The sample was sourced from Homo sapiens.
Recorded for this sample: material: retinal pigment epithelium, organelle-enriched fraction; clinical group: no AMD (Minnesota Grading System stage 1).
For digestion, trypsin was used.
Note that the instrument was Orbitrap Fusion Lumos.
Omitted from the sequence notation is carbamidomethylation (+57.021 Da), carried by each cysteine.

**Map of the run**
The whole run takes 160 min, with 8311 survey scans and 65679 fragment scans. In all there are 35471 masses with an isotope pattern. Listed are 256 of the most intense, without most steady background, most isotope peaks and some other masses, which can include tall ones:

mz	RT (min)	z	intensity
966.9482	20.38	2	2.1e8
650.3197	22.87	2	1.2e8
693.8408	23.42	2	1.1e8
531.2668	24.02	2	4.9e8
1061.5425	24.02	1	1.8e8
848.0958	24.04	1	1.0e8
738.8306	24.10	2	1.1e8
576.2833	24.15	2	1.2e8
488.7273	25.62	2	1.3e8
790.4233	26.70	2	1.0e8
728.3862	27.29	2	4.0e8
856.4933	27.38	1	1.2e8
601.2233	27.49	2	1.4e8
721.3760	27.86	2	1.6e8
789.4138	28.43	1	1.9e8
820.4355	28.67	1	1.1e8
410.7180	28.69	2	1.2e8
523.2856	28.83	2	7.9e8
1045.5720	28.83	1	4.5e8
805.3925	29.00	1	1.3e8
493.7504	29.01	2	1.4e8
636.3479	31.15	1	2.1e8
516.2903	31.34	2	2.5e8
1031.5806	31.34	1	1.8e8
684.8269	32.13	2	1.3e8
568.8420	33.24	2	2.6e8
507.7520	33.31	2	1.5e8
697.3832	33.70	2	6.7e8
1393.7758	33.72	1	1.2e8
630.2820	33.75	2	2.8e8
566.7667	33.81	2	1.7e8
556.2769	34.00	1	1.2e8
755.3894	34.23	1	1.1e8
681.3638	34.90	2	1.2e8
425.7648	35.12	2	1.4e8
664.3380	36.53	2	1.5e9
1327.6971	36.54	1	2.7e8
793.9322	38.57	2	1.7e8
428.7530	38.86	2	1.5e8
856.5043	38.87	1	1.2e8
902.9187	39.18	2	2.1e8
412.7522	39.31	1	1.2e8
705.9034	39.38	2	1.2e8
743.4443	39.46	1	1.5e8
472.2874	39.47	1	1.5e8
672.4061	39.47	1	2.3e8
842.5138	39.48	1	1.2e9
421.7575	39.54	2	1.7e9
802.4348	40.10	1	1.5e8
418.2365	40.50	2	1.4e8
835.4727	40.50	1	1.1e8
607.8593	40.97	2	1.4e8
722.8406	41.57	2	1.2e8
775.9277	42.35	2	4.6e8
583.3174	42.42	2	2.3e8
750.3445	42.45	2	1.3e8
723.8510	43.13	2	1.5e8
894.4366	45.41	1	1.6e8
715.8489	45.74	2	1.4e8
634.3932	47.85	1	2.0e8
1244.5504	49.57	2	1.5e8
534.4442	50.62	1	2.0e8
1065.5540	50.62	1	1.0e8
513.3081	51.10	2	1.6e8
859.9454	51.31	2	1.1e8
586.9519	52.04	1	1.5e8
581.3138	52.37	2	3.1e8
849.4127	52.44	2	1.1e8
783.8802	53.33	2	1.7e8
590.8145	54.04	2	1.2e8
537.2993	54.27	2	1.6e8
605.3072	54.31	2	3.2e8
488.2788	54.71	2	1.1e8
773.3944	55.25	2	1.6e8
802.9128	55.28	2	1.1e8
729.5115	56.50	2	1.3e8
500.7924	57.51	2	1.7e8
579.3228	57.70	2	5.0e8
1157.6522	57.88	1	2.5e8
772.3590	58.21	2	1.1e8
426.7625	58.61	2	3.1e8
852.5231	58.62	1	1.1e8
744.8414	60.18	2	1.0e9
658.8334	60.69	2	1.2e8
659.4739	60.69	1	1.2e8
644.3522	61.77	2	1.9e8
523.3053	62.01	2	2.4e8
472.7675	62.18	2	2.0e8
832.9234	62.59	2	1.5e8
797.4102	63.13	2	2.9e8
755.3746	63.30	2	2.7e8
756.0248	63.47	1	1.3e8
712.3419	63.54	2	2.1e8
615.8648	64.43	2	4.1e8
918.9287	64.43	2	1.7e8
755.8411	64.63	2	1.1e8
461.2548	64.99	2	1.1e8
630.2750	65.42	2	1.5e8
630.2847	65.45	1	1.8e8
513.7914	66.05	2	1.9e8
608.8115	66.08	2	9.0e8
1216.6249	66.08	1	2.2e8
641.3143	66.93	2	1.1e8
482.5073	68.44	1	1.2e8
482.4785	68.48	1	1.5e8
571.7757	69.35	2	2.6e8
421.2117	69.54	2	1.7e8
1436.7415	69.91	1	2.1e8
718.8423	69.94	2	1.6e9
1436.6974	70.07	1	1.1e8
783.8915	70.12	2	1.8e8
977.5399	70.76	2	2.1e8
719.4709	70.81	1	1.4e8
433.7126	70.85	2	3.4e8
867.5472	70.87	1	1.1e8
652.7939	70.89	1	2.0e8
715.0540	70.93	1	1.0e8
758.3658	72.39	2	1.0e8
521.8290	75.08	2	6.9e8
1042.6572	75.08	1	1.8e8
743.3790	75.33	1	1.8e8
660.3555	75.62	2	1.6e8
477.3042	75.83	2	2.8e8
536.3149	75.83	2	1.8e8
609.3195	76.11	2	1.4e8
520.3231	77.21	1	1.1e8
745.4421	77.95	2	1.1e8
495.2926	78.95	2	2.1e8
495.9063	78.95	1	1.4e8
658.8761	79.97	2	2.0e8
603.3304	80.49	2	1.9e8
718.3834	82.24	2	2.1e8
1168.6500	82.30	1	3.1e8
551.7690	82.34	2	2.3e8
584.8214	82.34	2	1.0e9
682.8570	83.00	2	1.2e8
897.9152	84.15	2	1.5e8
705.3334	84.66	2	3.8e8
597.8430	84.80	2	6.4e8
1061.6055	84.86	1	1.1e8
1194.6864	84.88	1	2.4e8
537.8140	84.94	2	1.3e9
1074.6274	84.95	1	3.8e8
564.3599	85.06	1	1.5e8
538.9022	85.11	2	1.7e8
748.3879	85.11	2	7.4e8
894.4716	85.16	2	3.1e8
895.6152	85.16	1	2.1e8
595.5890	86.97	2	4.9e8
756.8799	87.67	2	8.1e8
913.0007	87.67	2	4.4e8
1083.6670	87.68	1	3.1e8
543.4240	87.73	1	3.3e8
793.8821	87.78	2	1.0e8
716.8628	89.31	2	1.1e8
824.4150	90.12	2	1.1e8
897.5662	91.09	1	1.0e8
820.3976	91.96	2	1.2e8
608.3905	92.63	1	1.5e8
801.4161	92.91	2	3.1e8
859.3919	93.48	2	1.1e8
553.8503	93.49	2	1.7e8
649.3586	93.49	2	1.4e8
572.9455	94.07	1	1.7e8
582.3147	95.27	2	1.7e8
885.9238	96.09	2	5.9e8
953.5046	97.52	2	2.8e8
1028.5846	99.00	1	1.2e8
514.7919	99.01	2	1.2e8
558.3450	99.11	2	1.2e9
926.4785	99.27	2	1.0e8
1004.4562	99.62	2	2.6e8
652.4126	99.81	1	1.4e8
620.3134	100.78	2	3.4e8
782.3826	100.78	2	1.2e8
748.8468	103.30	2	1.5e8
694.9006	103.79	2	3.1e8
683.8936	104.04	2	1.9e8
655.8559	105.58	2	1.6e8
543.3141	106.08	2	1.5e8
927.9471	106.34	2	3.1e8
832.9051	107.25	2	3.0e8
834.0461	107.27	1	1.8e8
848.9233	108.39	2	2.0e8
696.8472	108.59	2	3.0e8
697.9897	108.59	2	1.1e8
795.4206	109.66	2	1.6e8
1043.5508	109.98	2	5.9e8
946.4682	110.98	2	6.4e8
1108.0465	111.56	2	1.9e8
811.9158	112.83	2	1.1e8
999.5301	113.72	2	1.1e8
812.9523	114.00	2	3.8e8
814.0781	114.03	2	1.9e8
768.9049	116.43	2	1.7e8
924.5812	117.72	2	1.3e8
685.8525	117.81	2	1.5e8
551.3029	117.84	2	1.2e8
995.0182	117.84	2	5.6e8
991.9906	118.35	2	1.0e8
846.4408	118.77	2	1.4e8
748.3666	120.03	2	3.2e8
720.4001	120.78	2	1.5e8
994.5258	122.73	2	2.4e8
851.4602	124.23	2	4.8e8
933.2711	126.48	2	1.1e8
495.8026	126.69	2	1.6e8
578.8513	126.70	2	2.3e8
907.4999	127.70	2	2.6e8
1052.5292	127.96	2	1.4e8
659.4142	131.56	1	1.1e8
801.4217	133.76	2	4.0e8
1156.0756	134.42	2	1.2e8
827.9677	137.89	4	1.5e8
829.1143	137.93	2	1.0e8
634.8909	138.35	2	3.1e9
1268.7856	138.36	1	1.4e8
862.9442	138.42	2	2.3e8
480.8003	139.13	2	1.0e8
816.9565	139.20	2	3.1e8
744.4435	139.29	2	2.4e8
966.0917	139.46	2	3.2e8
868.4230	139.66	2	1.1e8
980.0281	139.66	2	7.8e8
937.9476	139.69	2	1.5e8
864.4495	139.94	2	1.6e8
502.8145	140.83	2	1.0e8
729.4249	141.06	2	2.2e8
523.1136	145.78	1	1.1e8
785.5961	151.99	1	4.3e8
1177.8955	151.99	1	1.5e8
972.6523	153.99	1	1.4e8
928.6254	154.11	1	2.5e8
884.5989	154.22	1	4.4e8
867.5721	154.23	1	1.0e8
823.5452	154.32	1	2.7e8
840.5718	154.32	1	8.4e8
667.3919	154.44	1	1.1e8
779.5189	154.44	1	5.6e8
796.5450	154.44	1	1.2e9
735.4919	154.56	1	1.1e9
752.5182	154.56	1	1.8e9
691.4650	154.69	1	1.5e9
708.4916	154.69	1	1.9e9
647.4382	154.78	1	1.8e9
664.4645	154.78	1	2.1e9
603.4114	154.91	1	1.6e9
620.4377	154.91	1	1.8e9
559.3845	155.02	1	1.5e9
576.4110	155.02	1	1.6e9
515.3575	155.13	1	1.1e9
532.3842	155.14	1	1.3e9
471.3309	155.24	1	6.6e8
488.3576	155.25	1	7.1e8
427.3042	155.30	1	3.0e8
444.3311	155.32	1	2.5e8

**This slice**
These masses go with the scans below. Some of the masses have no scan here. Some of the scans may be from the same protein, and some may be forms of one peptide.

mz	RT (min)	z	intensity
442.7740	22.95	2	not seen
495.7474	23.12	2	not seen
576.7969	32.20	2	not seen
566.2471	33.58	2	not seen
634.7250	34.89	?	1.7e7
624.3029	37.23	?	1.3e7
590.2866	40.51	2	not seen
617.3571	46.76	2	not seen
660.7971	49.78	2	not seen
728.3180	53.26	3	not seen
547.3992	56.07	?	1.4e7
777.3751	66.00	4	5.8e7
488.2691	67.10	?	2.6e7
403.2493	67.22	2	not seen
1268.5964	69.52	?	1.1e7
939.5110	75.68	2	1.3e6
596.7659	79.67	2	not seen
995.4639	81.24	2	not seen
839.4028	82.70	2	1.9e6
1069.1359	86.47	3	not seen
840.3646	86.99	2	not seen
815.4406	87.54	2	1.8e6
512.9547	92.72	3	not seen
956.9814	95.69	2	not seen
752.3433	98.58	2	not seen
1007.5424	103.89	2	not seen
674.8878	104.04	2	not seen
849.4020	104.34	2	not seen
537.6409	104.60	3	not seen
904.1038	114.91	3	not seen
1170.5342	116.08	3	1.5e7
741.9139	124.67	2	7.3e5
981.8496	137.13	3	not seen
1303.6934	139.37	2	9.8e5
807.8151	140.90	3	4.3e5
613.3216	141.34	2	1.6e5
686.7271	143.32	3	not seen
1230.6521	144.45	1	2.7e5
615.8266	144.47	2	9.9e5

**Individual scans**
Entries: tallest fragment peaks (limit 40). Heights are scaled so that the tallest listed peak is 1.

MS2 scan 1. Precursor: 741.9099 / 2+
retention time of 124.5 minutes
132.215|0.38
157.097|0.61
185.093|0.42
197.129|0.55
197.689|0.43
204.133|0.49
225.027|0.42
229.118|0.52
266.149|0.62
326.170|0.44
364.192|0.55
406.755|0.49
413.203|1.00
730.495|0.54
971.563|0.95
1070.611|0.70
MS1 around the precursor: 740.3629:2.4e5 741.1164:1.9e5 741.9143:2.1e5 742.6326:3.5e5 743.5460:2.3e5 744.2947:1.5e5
First choice: SPVEVAQDVLAAVGK (probable, 90%)
Source protein: Dehydrogenase/reductase SDR family member 7B (DHRS7B, Q6IAN0)
Fragment matches:
413.203 → b4
971.563 → y10
1070.611 → y11
266.149 → b3-H2O
157.097 → a2
197.129 → int(PV)
229.118 → int(VE)
204.133 → y2
326.170 → int(PVE)
185.093 → b2

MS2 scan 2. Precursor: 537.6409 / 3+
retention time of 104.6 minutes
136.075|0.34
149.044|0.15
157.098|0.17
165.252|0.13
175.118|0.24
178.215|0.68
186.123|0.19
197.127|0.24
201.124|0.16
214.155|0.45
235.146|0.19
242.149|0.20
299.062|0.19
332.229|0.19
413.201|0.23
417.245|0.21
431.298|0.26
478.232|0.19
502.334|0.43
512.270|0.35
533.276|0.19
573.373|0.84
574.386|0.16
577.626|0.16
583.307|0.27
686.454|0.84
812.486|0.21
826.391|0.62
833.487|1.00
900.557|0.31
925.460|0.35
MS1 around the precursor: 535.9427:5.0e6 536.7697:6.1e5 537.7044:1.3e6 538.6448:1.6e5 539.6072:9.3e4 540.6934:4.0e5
First choice: SPVEVAQDVLAAVGKK (confident, 98%)
Source protein: Dehydrogenase/reductase SDR family member 7B (DHRS7B, Q6IAN0)
Fragment matches:
573.373 → y6
686.454 → y7
826.391 → b8
502.334 → y5
512.270 → b5
925.460 → b9
900.557 → y9
583.307 → b6
431.298 → y4
197.127 → int(PV)
413.201 → b4
242.149 → int(AAV)
332.229 → y3
186.123 → int(GK)
157.098 → a2

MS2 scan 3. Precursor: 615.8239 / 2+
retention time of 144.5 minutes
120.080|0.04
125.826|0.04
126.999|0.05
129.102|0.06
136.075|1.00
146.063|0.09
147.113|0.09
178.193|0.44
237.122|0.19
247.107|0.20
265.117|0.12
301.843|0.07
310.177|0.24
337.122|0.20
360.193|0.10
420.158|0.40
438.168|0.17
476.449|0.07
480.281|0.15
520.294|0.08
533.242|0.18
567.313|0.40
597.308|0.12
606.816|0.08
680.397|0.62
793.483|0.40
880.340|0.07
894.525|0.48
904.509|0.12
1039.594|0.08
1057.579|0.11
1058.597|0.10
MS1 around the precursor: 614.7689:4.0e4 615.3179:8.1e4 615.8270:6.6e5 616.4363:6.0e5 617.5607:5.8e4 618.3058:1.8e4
First choice: [Acetyl]-MYTLLSGLYK (confident, 99%)
Source protein: ADP-ribosylation factor-related protein 1 (ARFRP1, Q13795)
Fragment matches:
136.075 → imm(Y)
680.397 → y6
894.525 → y8
567.313 → y5
420.158 → b3-H2O
793.483 → y7
310.177 → y2
247.107 → int(YT-H2O)
337.122 → b2
237.122 → int(YT-CO)
533.242 → b4-H2O
438.168 → b3
480.281 → y4
265.117 → int(YT)
1057.579 → y9
146.063 → a1
147.113 → y1
520.294 → y9-H2O++
1039.594 → y9-H2O
606.816 → prec-H2O++
129.102 → y1-H2O

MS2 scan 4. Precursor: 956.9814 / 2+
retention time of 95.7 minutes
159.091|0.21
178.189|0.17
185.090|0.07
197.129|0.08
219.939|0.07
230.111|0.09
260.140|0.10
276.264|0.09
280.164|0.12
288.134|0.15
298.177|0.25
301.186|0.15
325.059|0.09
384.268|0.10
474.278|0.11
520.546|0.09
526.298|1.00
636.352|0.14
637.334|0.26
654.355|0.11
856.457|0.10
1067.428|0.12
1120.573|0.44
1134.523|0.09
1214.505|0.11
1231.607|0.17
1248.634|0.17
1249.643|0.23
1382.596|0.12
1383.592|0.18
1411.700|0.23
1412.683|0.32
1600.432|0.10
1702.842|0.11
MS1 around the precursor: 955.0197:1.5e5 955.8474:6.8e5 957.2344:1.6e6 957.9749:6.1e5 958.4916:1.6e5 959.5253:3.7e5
First choice: ITTWYQYGFVQPQGPK (probable, 90%)
Source protein: Protein O-linked-mannose beta-1,4-N-acetylglucosaminyltransferase 2 (POMGNT2, Q8NAT1)
Fragment matches:
526.298 → y5
1120.573 → y10
637.334 → y6-NH3
298.177 → b3-H2O
1249.643 → y11 iso1
1411.700 → y12
159.091 → imm(W)
1231.607 → y11-NH3
1248.634 → y11
288.134 → int(TW)
301.186 → y3
654.355 → y6
260.140 → int(TW-CO)
197.129 → b2-H2O

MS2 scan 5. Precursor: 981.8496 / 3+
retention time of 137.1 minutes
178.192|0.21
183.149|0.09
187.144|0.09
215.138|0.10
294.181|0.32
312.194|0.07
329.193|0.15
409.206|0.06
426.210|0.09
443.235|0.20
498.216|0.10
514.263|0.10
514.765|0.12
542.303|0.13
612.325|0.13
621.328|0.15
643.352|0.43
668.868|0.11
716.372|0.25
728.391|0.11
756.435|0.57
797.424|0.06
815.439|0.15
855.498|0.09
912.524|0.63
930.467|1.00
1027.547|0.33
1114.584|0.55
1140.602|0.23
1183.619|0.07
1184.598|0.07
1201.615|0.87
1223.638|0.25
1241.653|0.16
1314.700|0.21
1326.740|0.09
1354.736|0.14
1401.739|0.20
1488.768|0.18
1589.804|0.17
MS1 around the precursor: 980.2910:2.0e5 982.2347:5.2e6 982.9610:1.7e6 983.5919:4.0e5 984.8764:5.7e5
First choice: YRIPADVDPLTITSSLSSDGVLTVNGPR (confident, 99%)
Source protein: Alpha-crystallin B chain (CRYAB, P02511)
Fragment matches:
930.467 → b8
1201.615 → y12
912.524 → y9
756.435 → y7
1114.584 → y11
643.352 → y6
1027.547 → y10
294.181 → int(PLT-H2O)
716.372 → b6
1223.638 → b11-H2O
1140.602 → b10
1314.700 → y13
443.235 → y4
1401.739 → y14
1488.768 → y15
1589.804 → y16
1241.653 → b11
329.193 → y3
815.439 → b7
621.328 → b11++
1354.736 → b12
612.325 → b11-H2O++
542.303 → y5
514.765 → b9++ iso1
668.868 → b12-H2O++
728.391 → b13++
498.216 → int(PADVD)
514.263 → b9++
215.138 → int(LT)
426.210 → y4-NH3
1326.740 → a12
187.144 → int(LT-CO)
855.498 → y8
312.194 → int(PLT)
1184.598 → y12-NH3
797.424 → b7-H2O

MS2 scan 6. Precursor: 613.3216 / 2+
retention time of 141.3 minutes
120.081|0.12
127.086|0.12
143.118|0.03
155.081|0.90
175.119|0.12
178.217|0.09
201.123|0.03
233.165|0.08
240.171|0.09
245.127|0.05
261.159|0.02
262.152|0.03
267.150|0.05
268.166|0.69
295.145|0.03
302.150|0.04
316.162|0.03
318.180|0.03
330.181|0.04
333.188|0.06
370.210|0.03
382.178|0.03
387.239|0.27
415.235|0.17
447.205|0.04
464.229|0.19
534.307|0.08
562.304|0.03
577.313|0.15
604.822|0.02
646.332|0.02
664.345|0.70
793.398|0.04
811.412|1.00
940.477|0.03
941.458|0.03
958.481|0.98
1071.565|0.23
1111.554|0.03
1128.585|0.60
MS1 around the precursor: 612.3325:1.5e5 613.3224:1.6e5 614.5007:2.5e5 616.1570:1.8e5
First choice: PGLFFSLMASR (confident, 99%)
Source protein: Dehydrogenase/reductase SDR family member 7B (DHRS7B, Q6IAN0)
Fragment matches:
811.412 → y7
958.481 → y8
155.081 → b2
664.345 → y6
268.166 → b3
1128.585 → y10
387.239 → a4
1071.565 → y9
464.229 → y4
415.235 → b4
577.313 → y5
120.081 → imm(F)
127.086 → a2
175.119 → y1
240.171 → a3
534.307 → a5
233.165 → int(LF-CO)
333.188 → y3
267.150 → int(FF-CO)
245.127 → y2-NH3
793.398 → y7-H2O
447.205 → y4-NH3
940.477 → y8-H2O
262.152 → y2
318.180 → int(GLF)
1111.554 → y10-NH3
316.162 → y3-NH3
382.178 → int(FFS)
201.123 → int(SL)
295.145 → int(FF)
941.458 → y8-NH3
562.304 → b5
261.159 → int(LF)
646.332 → y6-H2O

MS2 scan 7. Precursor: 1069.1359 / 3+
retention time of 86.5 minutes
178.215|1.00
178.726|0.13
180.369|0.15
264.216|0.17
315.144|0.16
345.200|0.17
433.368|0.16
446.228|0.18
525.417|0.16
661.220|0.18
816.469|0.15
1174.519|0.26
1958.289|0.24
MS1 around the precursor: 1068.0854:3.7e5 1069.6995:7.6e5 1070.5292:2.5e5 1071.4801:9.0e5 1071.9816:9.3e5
First choice: VEDQSIWPSMDDDEEESGAKVDSPLPSDK (possible, 60%)
Source protein: Transmembrane protein 115 (TMEM115, Q12893), if the peptide is right
Fragment matches:
1174.519 → b21++
446.228 → y4

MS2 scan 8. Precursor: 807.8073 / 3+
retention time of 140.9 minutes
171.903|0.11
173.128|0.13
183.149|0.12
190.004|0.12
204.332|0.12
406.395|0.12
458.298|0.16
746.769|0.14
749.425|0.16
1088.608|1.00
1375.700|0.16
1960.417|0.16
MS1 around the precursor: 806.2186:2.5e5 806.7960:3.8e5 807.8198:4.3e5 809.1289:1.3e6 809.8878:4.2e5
First choice: KLAPPLVTLLSAEPELQYVALR (possible, 60%)
Source protein: AP-1 complex subunit beta-1 (AP1B1, Q10567), if the peptide is right
Fragment matches:
1088.608 → y9
749.425 → y6
458.298 → b9-H2O++
1375.700 → y12

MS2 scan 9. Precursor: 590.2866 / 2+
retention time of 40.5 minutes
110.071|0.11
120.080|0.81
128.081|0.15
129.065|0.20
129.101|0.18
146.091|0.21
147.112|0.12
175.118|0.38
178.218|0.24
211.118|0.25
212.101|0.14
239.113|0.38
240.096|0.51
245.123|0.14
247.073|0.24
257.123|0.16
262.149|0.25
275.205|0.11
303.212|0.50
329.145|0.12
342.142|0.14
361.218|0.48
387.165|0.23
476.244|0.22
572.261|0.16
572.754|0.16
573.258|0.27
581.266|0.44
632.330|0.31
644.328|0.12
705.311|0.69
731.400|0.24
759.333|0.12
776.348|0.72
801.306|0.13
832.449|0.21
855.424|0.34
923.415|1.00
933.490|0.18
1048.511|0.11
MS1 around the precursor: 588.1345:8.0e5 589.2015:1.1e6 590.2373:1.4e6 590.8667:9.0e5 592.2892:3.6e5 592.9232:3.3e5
First choice: MDTTVDVDKR (confident, 99%)
Source protein: Dehydrogenase/reductase SDR family member 7B (DHRS7B, Q6IAN0)
Fragment matches:
303.212 → y2
175.118 → y1
632.330 → y5
247.073 → b2
731.400 → y6
832.449 → y7
933.490 → y8
1048.511 → y9

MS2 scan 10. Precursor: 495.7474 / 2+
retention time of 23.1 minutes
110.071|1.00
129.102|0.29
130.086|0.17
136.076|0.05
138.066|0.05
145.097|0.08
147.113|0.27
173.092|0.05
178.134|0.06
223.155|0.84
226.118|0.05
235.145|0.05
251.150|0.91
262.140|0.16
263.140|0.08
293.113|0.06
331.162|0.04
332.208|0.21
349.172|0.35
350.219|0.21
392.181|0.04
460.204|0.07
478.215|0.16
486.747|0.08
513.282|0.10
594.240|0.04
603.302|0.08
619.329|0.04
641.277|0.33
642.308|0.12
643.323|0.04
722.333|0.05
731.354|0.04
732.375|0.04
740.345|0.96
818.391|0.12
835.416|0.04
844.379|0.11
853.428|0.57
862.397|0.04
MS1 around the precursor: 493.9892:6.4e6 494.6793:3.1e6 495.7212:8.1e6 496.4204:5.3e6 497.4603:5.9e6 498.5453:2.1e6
First choice: HLVYESDK (confident, 99%)
Source protein: Reticulocalbin-1 (RCN1, Q15293)
Fragment matches:
110.071 → imm(H)
740.345 → y6
251.150 → b2
223.155 → a2
853.428 → y7
349.172 → y3
641.277 → y5
129.102 → y1-H2O
147.113 → y1
332.208 → b3-H2O
350.219 → b3
130.086 → y1-NH3
478.215 → y4
262.140 → y2
844.379 → b7
513.282 → b4
263.140 → int(VY)
486.747 → prec-H2O++
460.204 → y4-H2O
293.113 → int(YE)
136.076 → imm(Y)
235.145 → int(VY-CO)
722.333 → y6-H2O
835.416 → y7-H2O
392.181 → int(VYE)
331.162 → y3-H2O

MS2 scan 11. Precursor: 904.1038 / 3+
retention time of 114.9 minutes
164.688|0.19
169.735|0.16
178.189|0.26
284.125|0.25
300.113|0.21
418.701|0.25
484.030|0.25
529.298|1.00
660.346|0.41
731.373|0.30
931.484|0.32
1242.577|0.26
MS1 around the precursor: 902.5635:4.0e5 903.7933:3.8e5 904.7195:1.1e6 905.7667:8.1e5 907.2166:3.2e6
First choice: ASQSQLFHSVTDTVDYSLAMPGEVK (possible, 60%)
Source protein: Brefeldin A-inhibited guanine nucleotide-exchange protein 3 (ARFGEF3, Q5TH69), if the peptide is right
Fragment matches:
529.298 → y5
660.346 → y6
931.484 → y9
731.373 → y7
284.125 → int(PGE)

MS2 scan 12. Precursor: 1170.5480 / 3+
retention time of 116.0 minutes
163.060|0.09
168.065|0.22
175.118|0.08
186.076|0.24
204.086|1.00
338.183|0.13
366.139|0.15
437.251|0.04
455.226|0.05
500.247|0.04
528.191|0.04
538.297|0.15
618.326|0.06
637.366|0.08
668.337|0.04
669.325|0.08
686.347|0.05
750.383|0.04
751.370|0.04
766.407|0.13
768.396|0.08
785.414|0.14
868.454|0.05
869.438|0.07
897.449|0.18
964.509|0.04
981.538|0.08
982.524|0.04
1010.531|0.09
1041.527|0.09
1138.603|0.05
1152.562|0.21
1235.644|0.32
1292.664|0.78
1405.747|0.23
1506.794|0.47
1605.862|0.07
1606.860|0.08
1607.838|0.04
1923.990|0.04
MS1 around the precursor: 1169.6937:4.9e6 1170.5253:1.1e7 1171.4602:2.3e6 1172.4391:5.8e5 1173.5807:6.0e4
First choice: not identified

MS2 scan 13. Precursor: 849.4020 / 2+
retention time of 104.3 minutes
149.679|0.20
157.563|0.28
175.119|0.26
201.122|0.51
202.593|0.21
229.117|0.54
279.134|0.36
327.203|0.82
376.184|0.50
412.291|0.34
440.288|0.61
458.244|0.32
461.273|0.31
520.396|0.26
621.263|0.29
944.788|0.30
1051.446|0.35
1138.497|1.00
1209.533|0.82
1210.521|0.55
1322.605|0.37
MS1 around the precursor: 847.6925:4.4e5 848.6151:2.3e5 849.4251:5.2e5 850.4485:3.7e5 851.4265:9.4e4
First choice: DLFLASCSQDCLIR (probable, 90%)
Source protein: Elongator complex protein 2 (ELP2, Q6IA86)
Fragment matches:
1138.497 → y9
1209.533 → y10
229.117 → b2
201.122 → a2
376.184 → b3
1322.605 → y11
1051.446 → y8
175.119 → y1

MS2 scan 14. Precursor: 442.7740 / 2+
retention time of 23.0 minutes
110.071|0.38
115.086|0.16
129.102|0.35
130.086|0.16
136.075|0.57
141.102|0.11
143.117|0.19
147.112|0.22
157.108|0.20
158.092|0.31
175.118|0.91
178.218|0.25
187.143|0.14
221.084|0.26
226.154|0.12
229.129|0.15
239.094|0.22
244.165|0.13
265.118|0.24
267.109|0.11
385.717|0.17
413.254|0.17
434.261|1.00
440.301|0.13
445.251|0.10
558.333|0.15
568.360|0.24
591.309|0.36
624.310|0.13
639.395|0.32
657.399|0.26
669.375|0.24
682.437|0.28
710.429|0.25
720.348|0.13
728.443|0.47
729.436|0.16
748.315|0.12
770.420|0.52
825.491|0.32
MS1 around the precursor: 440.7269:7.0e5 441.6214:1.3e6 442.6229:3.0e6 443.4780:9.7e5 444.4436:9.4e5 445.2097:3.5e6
First choice: RAVLQAAR (confident, 99%)
Source protein: Hypoxia up-regulated protein 1 (HYOU1, Q9Y4L1)
Fragment matches:
434.261 → prec-NH3++
175.118 → y1
728.443 → y7
639.395 → b6
158.092 → y1-NH3
682.437 → a7
657.399 → y6
710.429 → b7
568.360 → b5
157.108 → y1-H2O
558.333 → y5
229.129 → y2-NH3
440.301 → b4
445.251 → y4

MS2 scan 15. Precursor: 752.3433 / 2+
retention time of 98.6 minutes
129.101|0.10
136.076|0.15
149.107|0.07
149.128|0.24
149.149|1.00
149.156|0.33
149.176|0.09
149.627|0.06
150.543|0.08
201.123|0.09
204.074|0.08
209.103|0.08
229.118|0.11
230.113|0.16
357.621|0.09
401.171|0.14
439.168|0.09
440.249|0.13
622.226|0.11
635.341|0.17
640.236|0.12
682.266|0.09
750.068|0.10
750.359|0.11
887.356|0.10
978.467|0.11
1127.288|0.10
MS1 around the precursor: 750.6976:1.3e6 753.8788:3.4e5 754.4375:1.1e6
First choice: FTYNPMDPLDYK (probable, 90%)
Source protein: Cone-rod homeobox protein (CRX, O43186)
Fragment matches:
635.341 → y5
136.076 → imm(Y)
978.467 → y8
750.359 → y6
129.101 → y1-H2O

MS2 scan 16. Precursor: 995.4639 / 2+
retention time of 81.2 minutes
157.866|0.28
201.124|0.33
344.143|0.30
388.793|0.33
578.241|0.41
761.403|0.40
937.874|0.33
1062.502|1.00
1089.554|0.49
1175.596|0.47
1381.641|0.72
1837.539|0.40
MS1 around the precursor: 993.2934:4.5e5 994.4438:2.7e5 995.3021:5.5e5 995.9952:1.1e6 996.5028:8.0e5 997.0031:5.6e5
First choice: EVDADGDLIAVSNLNDSDK (possible, 60%)
Source protein: Gasdermin-E (GSDME, O60443), if the peptide is right
Fragment matches:
1062.502 → y10
1175.596 → y11
578.241 → y5
201.124 → a2
344.143 → b3

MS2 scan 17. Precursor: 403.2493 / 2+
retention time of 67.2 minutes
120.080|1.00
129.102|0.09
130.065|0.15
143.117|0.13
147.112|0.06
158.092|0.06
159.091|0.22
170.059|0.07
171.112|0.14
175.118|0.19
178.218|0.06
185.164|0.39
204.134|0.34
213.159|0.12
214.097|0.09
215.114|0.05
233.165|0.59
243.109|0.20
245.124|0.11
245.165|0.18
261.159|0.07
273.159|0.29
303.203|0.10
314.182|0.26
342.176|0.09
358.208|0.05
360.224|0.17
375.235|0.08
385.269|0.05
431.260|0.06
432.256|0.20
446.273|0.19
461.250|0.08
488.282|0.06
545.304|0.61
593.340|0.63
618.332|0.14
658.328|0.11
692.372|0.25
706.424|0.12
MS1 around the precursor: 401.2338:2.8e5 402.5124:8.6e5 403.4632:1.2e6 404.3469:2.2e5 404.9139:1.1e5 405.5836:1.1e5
First choice: VLFALSR (confident, 98%)
Source protein: Peroxisomal membrane protein 4 (PXMP4, Q9Y6I8) (or a close relative)
Fragment matches:
120.080 → imm(F)
593.340 → y5
233.165 → int(LF-CO)
185.164 → a2
175.118 → y1
446.273 → y4
360.224 → b3
706.424 → y6
213.159 → b2
245.124 → y2-NH3
375.235 → y3
261.159 → int(LF)
431.260 → b4
158.092 → y1-NH3
358.208 → y3-NH3

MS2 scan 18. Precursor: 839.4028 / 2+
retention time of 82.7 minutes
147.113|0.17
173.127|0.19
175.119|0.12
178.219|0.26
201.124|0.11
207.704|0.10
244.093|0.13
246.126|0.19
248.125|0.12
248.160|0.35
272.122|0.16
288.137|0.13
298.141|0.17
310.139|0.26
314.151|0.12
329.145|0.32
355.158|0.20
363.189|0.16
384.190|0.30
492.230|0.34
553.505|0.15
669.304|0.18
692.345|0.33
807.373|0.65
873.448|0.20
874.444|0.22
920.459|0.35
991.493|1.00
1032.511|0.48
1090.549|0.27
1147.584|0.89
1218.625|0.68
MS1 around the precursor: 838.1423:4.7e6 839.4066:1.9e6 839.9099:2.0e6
First choice: GDVGMAGVAIDTVEDTK (confident, 99%)
Source protein: Methylmalonyl-CoA mutase, mitochondrial (MMUT, P22033)
Fragment matches:
991.493 → y9
1147.584 → y11
1218.625 → y12
807.373 → y7
248.160 → y2
920.459 → y8
492.230 → y4
692.345 → y6
329.145 → b4
173.127 → int(TV-CO)
669.304 → b8-H2O
147.113 → y1
363.189 → y3
272.122 → b3
288.137 → int(VGM)
201.124 → int(TV)

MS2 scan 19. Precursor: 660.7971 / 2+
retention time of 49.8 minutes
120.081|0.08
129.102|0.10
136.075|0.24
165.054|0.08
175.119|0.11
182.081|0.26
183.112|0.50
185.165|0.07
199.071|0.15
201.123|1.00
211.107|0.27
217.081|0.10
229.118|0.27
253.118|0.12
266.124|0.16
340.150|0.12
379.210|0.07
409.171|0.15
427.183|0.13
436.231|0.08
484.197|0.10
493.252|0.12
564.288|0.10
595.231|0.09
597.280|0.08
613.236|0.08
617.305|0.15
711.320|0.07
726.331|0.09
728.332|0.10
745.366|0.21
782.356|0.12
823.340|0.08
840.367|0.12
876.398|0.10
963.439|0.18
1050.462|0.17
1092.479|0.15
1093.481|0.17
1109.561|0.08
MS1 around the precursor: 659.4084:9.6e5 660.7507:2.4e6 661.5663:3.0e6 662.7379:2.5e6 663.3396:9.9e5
First choice: EVESMGAHLNAY (confident, 99%)
Source protein: Cytochrome b-c1 complex subunit 1, mitochondrial (UQCRC1, P31930)
Fragment matches:
201.123 → a2
211.107 → b2-H2O
229.118 → b2
182.081 → y1
136.075 → imm(Y)
745.366 → y7
963.439 → y9
1093.481 → y10 iso1
1050.462 → b10-H2O
266.124 → int(GAH)
1092.479 → y10
199.071 → int(ES-H2O)
617.305 → y5
427.183 → b4-H2O
253.118 → y2
340.150 → b3-H2O
217.081 → int(ES)
876.398 → y8
728.332 → y7-NH3
436.231 → int(AHLN)
823.340 → b8-H2O
379.210 → int(GAHL)

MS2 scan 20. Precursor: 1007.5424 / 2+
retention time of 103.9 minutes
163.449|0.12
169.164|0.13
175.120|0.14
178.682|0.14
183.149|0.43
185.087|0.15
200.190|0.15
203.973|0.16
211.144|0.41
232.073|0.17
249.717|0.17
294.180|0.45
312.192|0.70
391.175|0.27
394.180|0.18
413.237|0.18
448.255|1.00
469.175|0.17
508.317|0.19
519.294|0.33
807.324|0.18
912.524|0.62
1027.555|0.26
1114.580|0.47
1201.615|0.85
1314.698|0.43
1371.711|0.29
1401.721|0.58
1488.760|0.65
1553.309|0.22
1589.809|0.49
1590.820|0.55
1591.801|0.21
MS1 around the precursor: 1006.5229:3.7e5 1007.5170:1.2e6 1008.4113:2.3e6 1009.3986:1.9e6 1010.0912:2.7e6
Compared with scan 5, the neutral mass is about 929.46 Da lighter. The peaks in common include that scan's y9, y10, y11, y12, y13, y14, y15 and y16. Shifted by that mass: that scan's b10 to 211.144 (b2 here), b11 to 312.192 (b3 here).
First choice: PLTITSSLSSDGVLTVNGPR (confident, 99%)
Source protein: Alpha-crystallin B chain (CRYAB, P02511)
Fragment matches:
1201.615 → y12
312.192 → b3
1488.760 → y15
912.524 → y9
1401.721 → y14
1590.820 → y16 iso1
1589.809 → y16
1114.580 → y11
294.180 → b3-H2O
183.149 → a2
1314.698 → y13
211.144 → b2
1027.555 → y10
508.317 → b5-H2O
175.120 → y1

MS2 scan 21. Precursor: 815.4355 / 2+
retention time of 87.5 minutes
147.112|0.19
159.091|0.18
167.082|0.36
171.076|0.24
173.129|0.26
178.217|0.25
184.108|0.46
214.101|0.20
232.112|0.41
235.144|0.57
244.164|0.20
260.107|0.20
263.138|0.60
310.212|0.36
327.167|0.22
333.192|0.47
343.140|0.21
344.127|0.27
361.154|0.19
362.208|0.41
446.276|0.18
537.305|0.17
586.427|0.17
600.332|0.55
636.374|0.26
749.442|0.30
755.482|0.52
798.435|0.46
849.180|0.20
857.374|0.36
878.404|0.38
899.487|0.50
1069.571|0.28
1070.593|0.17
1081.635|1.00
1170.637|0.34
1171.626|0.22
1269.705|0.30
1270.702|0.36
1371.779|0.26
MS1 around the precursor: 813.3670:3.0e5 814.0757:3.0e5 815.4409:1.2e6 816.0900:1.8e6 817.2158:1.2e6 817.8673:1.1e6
First choice: QMTSTPTQPIVIWK (confident, 99%)
Source protein: Lipolysis-stimulated lipoprotein receptor (LSR, Q86X29)
Fragment matches:
1081.635 → y9
755.482 → y6
333.192 → y2
232.112 → a2
310.212 → int(PIV)
857.374 → b8-H2O
344.127 → b3-NH3
636.374 → int(PTQPIV)
327.167 → int(PTQ)
343.140 → b3-H2O
260.107 → b2
361.154 → b3
147.112 → y1
446.276 → y3
159.091 → imm(W)
537.305 → int(PTQPI)

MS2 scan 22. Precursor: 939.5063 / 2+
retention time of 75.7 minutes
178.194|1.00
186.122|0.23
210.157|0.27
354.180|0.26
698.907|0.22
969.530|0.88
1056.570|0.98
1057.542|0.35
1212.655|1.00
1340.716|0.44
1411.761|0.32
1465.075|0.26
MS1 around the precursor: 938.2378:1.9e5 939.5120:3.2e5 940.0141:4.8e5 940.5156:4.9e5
First choice: LGGAPAAQGVSPSPSAILER (probable, 90%)
Source protein: SRC kinase signaling inhibitor 1 (SRCIN1, Q9C0H9)
Fragment matches:
1212.655 → y12
1056.570 → y10
969.530 → y9
1340.716 → y13
1411.761 → y14

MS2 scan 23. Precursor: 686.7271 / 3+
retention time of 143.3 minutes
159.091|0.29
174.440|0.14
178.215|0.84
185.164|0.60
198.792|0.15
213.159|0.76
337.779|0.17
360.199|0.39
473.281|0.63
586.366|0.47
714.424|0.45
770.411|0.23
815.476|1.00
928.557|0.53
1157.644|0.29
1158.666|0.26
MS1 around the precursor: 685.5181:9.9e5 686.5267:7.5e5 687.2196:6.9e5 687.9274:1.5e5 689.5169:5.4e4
First choice: VLVGGGTGFIGTALTQLLNAR (probable, 90%)
Source protein: Epimerase family protein SDR39U1 (SDR39U1, Q9NRG7)
Fragment matches:
815.476 → y7
213.159 → b2
473.281 → y4
185.164 → a2
928.557 → y8
586.366 → y5
714.424 → y6
360.199 → y3
770.411 → b9-H2O

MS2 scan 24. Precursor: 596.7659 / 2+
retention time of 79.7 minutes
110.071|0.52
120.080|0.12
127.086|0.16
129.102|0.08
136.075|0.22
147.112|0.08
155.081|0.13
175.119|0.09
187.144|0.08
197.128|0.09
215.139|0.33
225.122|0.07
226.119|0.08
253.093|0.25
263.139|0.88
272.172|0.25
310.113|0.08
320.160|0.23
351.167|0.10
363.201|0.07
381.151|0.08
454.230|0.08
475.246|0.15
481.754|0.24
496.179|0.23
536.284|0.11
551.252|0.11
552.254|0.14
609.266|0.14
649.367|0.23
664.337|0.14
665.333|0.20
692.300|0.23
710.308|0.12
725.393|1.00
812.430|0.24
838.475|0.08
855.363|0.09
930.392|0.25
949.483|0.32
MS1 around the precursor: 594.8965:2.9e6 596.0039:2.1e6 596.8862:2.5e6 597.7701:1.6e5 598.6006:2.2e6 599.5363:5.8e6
First choice: DQHDLTYGPF (confident, 99%)
Source protein: Sterol 26-hydroxylase, mitochondrial (CYP27A1, Q02318)
Fragment matches:
263.139 → y2
110.071 → imm(H)
930.392 → b8
692.300 → b6-H2O
496.179 → b4
320.160 → y3
136.075 → imm(Y)
609.266 → b5
120.080 → imm(F)
710.308 → b6
855.363 → b7-H2O
381.151 → b3

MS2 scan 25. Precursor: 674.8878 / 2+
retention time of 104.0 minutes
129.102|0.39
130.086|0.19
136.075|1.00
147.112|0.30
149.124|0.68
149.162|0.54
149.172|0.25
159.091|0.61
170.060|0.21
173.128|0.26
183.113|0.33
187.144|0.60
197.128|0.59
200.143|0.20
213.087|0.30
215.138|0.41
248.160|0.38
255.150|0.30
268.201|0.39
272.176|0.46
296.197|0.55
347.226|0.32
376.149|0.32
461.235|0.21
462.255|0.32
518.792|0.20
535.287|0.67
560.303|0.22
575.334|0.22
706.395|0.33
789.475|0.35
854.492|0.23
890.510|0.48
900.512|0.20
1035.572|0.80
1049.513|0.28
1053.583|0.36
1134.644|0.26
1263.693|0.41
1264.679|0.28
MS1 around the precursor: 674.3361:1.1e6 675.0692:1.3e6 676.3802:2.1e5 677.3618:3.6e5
First choice: LTVYT[Dehydrated]TLIDVTK (possible, 45%)
Source protein: Acid ceramidase (ASAH1, Q13510), if the peptide is right
Fragment matches:
136.075 → imm(Y)
1035.572 → y9
187.144 → a2
197.128 → b2-H2O
296.197 → b3-H2O
215.138 → b2
129.102 → y1-H2O
248.160 → y2
789.475 → y7
347.226 → y3
462.255 → y4
147.112 → y1
1134.644 → y10
854.492 → y8-H2O
560.303 → b5
575.334 → y5
461.235 → int(YT[Dehydrated]TL)
130.086 → y1-NH3

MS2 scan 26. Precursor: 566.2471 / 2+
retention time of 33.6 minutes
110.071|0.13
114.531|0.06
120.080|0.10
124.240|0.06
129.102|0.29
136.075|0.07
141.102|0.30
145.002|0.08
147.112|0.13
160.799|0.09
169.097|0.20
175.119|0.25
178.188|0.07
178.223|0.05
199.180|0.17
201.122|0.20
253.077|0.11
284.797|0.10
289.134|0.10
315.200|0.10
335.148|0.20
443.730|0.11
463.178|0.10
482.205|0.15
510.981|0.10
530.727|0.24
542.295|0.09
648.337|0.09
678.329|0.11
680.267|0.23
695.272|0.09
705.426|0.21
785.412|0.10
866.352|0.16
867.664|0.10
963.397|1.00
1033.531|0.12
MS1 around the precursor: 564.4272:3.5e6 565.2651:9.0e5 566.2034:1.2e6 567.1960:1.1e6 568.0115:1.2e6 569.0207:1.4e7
First choice: APPWTEDCR (confident, 99%)
Source protein: Acid ceramidase (ASAH1, Q13510)
Fragment matches:
963.397 → y7
141.102 → a2
175.119 → y1
530.727 → y8++
680.267 → y5
169.097 → b2
335.148 → y2
866.352 → y6
482.205 → y7++

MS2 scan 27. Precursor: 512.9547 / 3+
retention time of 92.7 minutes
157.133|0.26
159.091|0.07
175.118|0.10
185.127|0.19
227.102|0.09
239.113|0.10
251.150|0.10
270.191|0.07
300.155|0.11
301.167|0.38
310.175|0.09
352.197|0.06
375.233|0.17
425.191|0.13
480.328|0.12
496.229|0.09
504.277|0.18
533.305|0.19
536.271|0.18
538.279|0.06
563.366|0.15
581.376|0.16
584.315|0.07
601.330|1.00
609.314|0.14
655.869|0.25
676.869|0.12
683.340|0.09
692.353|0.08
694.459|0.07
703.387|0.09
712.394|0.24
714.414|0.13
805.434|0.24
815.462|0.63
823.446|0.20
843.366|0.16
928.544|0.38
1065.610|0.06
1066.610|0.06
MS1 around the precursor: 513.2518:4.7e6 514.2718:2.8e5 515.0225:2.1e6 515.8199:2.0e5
First choice: IAWTHITIPESLR (confident, 99%)
Source protein: Toll-interacting protein (TOLLIP, Q9H0E2)
Fragment matches:
601.330 → y5
815.462 → y7
301.167 → y5++
928.544 → y8
157.133 → a2
805.434 → b7-H2O
712.394 → y12++
823.446 → b7
533.305 → y9++
185.127 → b2
504.277 → y4
375.233 → y3
609.314 → b5
714.414 → y6
425.191 → int(WTH)
676.869 → y11++
251.150 → int(HI)
175.118 → y1
239.113 → int(TH)
496.229 → int(AWTH)
227.102 → int(PE)
703.387 → y12-H2O++
159.091 → imm(W)
1066.610 → y9 iso1
1065.610 → y9
352.197 → int(THI)
538.279 → int(WTHI)
Another precursor seems to contribute: RIPLTICFPEYK, charge 3, m/z 512.94; its peaks: b2 270.191, y2 310.175, b4 480.328, y4 536.271, b5 581.376, y5 683.340, b6 694.459, y6 843.366

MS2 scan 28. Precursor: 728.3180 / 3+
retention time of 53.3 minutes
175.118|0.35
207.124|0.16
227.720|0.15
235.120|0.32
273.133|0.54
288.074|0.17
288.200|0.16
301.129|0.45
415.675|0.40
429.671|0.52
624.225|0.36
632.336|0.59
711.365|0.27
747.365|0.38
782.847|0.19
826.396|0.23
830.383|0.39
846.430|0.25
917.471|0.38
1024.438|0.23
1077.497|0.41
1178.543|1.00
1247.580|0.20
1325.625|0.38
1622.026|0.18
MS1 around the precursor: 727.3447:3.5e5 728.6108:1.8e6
First choice: HYCYPHFTCAVDTENIR (confident, 99%)
Source protein: Guanine nucleotide-binding protein G(s) subunit alpha isoforms short (GNAS, P63092) (or a close relative)
Fragment matches:
1178.543 → y10
632.336 → y5
273.133 → a2
429.671 → b6++
301.129 → b2
1077.497 → y9
747.365 → y6
917.471 → y8
1325.625 → y11
624.225 → b4
175.118 → y1
235.120 → int(PH)
846.430 → y7
207.124 → int(PH-CO)
288.200 → y2

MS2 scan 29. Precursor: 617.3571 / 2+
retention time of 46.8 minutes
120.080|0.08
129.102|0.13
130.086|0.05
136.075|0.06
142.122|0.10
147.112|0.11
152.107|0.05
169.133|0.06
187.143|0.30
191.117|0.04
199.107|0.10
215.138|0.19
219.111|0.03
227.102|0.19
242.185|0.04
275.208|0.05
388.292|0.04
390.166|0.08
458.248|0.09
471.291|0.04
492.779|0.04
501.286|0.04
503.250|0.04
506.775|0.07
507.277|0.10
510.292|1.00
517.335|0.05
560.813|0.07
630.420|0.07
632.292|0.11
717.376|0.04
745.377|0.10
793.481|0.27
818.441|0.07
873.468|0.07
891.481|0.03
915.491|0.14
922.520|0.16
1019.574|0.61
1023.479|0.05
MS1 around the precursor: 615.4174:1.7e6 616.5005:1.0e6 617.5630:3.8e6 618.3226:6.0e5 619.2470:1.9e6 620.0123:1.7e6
First choice: LTPEYLELKK (confident, 99%)
Source protein: Erlin-1 (ERLIN1, O75477)
Fragment matches:
510.292 → y8++
1019.574 → y8
187.143 → a2
793.481 → y6
227.102 → int(PE)
215.138 → b2
922.520 → y7
129.102 → y1-H2O
147.112 → y1
632.292 → int(PEYLE)
745.377 → int(PEYLEL)
199.107 → int(TP)
390.166 → int(PEY)
560.813 → y9++
630.420 → y5
136.075 → imm(Y)
517.335 → y4
130.086 → y1-NH3
275.208 → y2
503.250 → int(PEYL)
242.185 → int(LK)
501.286 → y8-H2O++
717.376 → b6
388.292 → y3

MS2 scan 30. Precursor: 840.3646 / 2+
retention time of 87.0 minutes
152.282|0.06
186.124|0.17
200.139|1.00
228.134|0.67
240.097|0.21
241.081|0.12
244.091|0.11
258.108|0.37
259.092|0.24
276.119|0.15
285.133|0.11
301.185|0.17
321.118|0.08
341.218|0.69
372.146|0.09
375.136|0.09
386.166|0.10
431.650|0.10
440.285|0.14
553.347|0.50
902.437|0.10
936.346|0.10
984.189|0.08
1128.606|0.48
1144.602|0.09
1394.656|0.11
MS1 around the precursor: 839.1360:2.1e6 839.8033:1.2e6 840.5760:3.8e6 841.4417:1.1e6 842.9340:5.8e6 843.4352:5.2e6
First choice: NILVSDMEMNEQQE (probable, 90%)
Source protein: C-type mannose receptor 2 (MRC2, Q9UBG0)
Fragment matches:
200.139 → a2
341.218 → b3
228.134 → b2
258.108 → y2-H2O
259.092 → y2-NH3
276.119 → y2
440.285 → b4
244.091 → int(NE)
386.166 → y3-H2O

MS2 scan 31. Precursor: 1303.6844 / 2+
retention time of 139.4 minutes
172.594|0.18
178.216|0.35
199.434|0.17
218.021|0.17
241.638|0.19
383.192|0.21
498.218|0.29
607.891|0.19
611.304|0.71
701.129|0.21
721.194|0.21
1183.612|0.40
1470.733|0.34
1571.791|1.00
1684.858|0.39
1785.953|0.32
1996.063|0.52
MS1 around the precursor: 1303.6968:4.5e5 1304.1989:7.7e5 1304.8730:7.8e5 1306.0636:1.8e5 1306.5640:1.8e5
First choice: IPADVDPLTITSSLSSD[Dehydrated]GVLTVNGPR (unlikely, 20%) or IPADVDPLTITSSLSSDGVLT[Dehydrated]VNGPR (unlikely, 5%) or IPADVDPLTITSSLS[Dehydrated]SDGVLTVNGPR (unlikely, 5%) or IPADVDPLTITSSLSS[Dehydrated]DGVLTVNGPR (unlikely, 5%)
The peaks do not settle the modification site.
Source protein: Alpha-crystallin B chain (CRYAB, P02511), if the peptide is right
Fragment matches (top candidate):
1571.791 → y16
611.304 → b6
1996.063 → y20
1183.612 → y12
1684.858 → y17
1470.733 → y15
1785.953 → y18
498.218 → int(PADVD)
383.192 → int(PADV)

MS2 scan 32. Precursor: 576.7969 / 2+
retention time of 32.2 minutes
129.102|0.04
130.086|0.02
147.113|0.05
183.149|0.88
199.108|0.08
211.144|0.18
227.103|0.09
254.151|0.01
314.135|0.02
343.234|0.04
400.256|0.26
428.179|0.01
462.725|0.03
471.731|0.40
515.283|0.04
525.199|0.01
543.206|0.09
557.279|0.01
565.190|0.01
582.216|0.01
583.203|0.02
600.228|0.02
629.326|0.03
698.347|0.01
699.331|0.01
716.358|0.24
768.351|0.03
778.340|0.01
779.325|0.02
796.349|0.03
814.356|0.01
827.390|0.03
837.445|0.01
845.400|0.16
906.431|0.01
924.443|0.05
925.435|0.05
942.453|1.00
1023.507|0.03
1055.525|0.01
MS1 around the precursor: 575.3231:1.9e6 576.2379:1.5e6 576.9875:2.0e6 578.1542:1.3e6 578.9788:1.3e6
First choice: KVTAETDFNK (possible, 55%)
Source protein: SRC kinase signaling inhibitor 1 (SRCIN1, Q9C0H9), if the peptide is right
Fragment matches:
400.256 → b4
211.144 → b2-NH3
925.435 → y8
147.113 → y1
129.102 → y1-H2O
130.086 → y1-NH3

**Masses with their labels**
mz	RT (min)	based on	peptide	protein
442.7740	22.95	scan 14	RAVLQAAR	HYOU1
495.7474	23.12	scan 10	HLVYESDK	RCN1
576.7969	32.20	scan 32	KVTAETDFNK (uncertain)	SRCIN1, if the peptide is right
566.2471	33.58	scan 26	APPWTEDCR	ASAH1
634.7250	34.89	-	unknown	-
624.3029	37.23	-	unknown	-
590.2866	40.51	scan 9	MDTTVDVDKR	DHRS7B
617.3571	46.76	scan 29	LTPEYLELKK	ERLIN1
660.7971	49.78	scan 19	EVESMGAHLNAY	UQCRC1
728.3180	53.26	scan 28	HYCYPHFTCAVDTENIR	GNAS (or a close relative)
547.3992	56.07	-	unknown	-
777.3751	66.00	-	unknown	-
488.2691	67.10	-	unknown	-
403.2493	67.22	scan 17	VLFALSR	PXMP4 (or a close relative)
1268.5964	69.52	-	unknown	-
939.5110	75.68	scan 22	LGGAPAAQGVSPSPSAILER	SRCIN1
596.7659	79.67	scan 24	DQHDLTYGPF	CYP27A1
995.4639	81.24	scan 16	EVDADGDLIAVSNLNDSDK (uncertain)	GSDME, if the peptide is right
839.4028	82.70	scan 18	GDVGMAGVAIDTVEDTK	MMUT
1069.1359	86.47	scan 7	VEDQSIWPSMDDDEEESGAKVDSPLPSDK (uncertain)	TMEM115, if the peptide is right
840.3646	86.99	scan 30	NILVSDMEMNEQQE	MRC2
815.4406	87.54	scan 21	QMTSTPTQPIVIWK	LSR
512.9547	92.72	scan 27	IAWTHITIPESLR	TOLLIP
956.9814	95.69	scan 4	ITTWYQYGFVQPQGPK	POMGNT2
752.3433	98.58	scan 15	FTYNPMDPLDYK	CRX
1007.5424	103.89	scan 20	PLTITSSLSSDGVLTVNGPR	CRYAB
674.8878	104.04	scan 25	LTVYT[Dehydrated]TLIDVTK (only a guess)	ASAH1, if the peptide is right
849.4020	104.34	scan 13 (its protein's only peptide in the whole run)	DLFLASCSQDCLIR	ELP2 (rests on one peptide)
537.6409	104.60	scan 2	SPVEVAQDVLAAVGKK	DHRS7B
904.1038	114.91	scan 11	ASQSQLFHSVTDTVDYSLAMPGEVK (uncertain)	ARFGEF3, if the peptide is right
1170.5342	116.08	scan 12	unknown	-
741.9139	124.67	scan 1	SPVEVAQDVLAAVGK	DHRS7B
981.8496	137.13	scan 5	YRIPADVDPLTITSSLSSDGVLTVNGPR	CRYAB
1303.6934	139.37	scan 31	IPADVDPLTITSSLSSD[Dehydrated]GVLTVNGPR (only a guess)	CRYAB, if the peptide is right
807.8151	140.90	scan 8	KLAPPLVTLLSAEPELQYVALR (uncertain)	AP1B1, if the peptide is right
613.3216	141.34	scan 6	PGLFFSLMASR	DHRS7B
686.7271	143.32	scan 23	VLVGGGTGFIGTALTQLLNAR	SDR39U1
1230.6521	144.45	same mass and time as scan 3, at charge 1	[Acetyl]-MYTLLSGLYK	ARFRP1
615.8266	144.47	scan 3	[Acetyl]-MYTLLSGLYK	ARFRP1

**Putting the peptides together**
- Scans 1, 2, 6 and 9: 4 peptides of Dehydrogenase/reductase SDR family member 7B (DHRS7B, Q6IAN0). These scans cover residues 152-161, 268-283 and 305-315 of its 325 residues.
- Scans 5 and 20: 2 peptides of Alpha-crystallin B chain (CRYAB, P02511). These scans cover residues 122-149 of its 175 residues. Scan 31 may belong here too.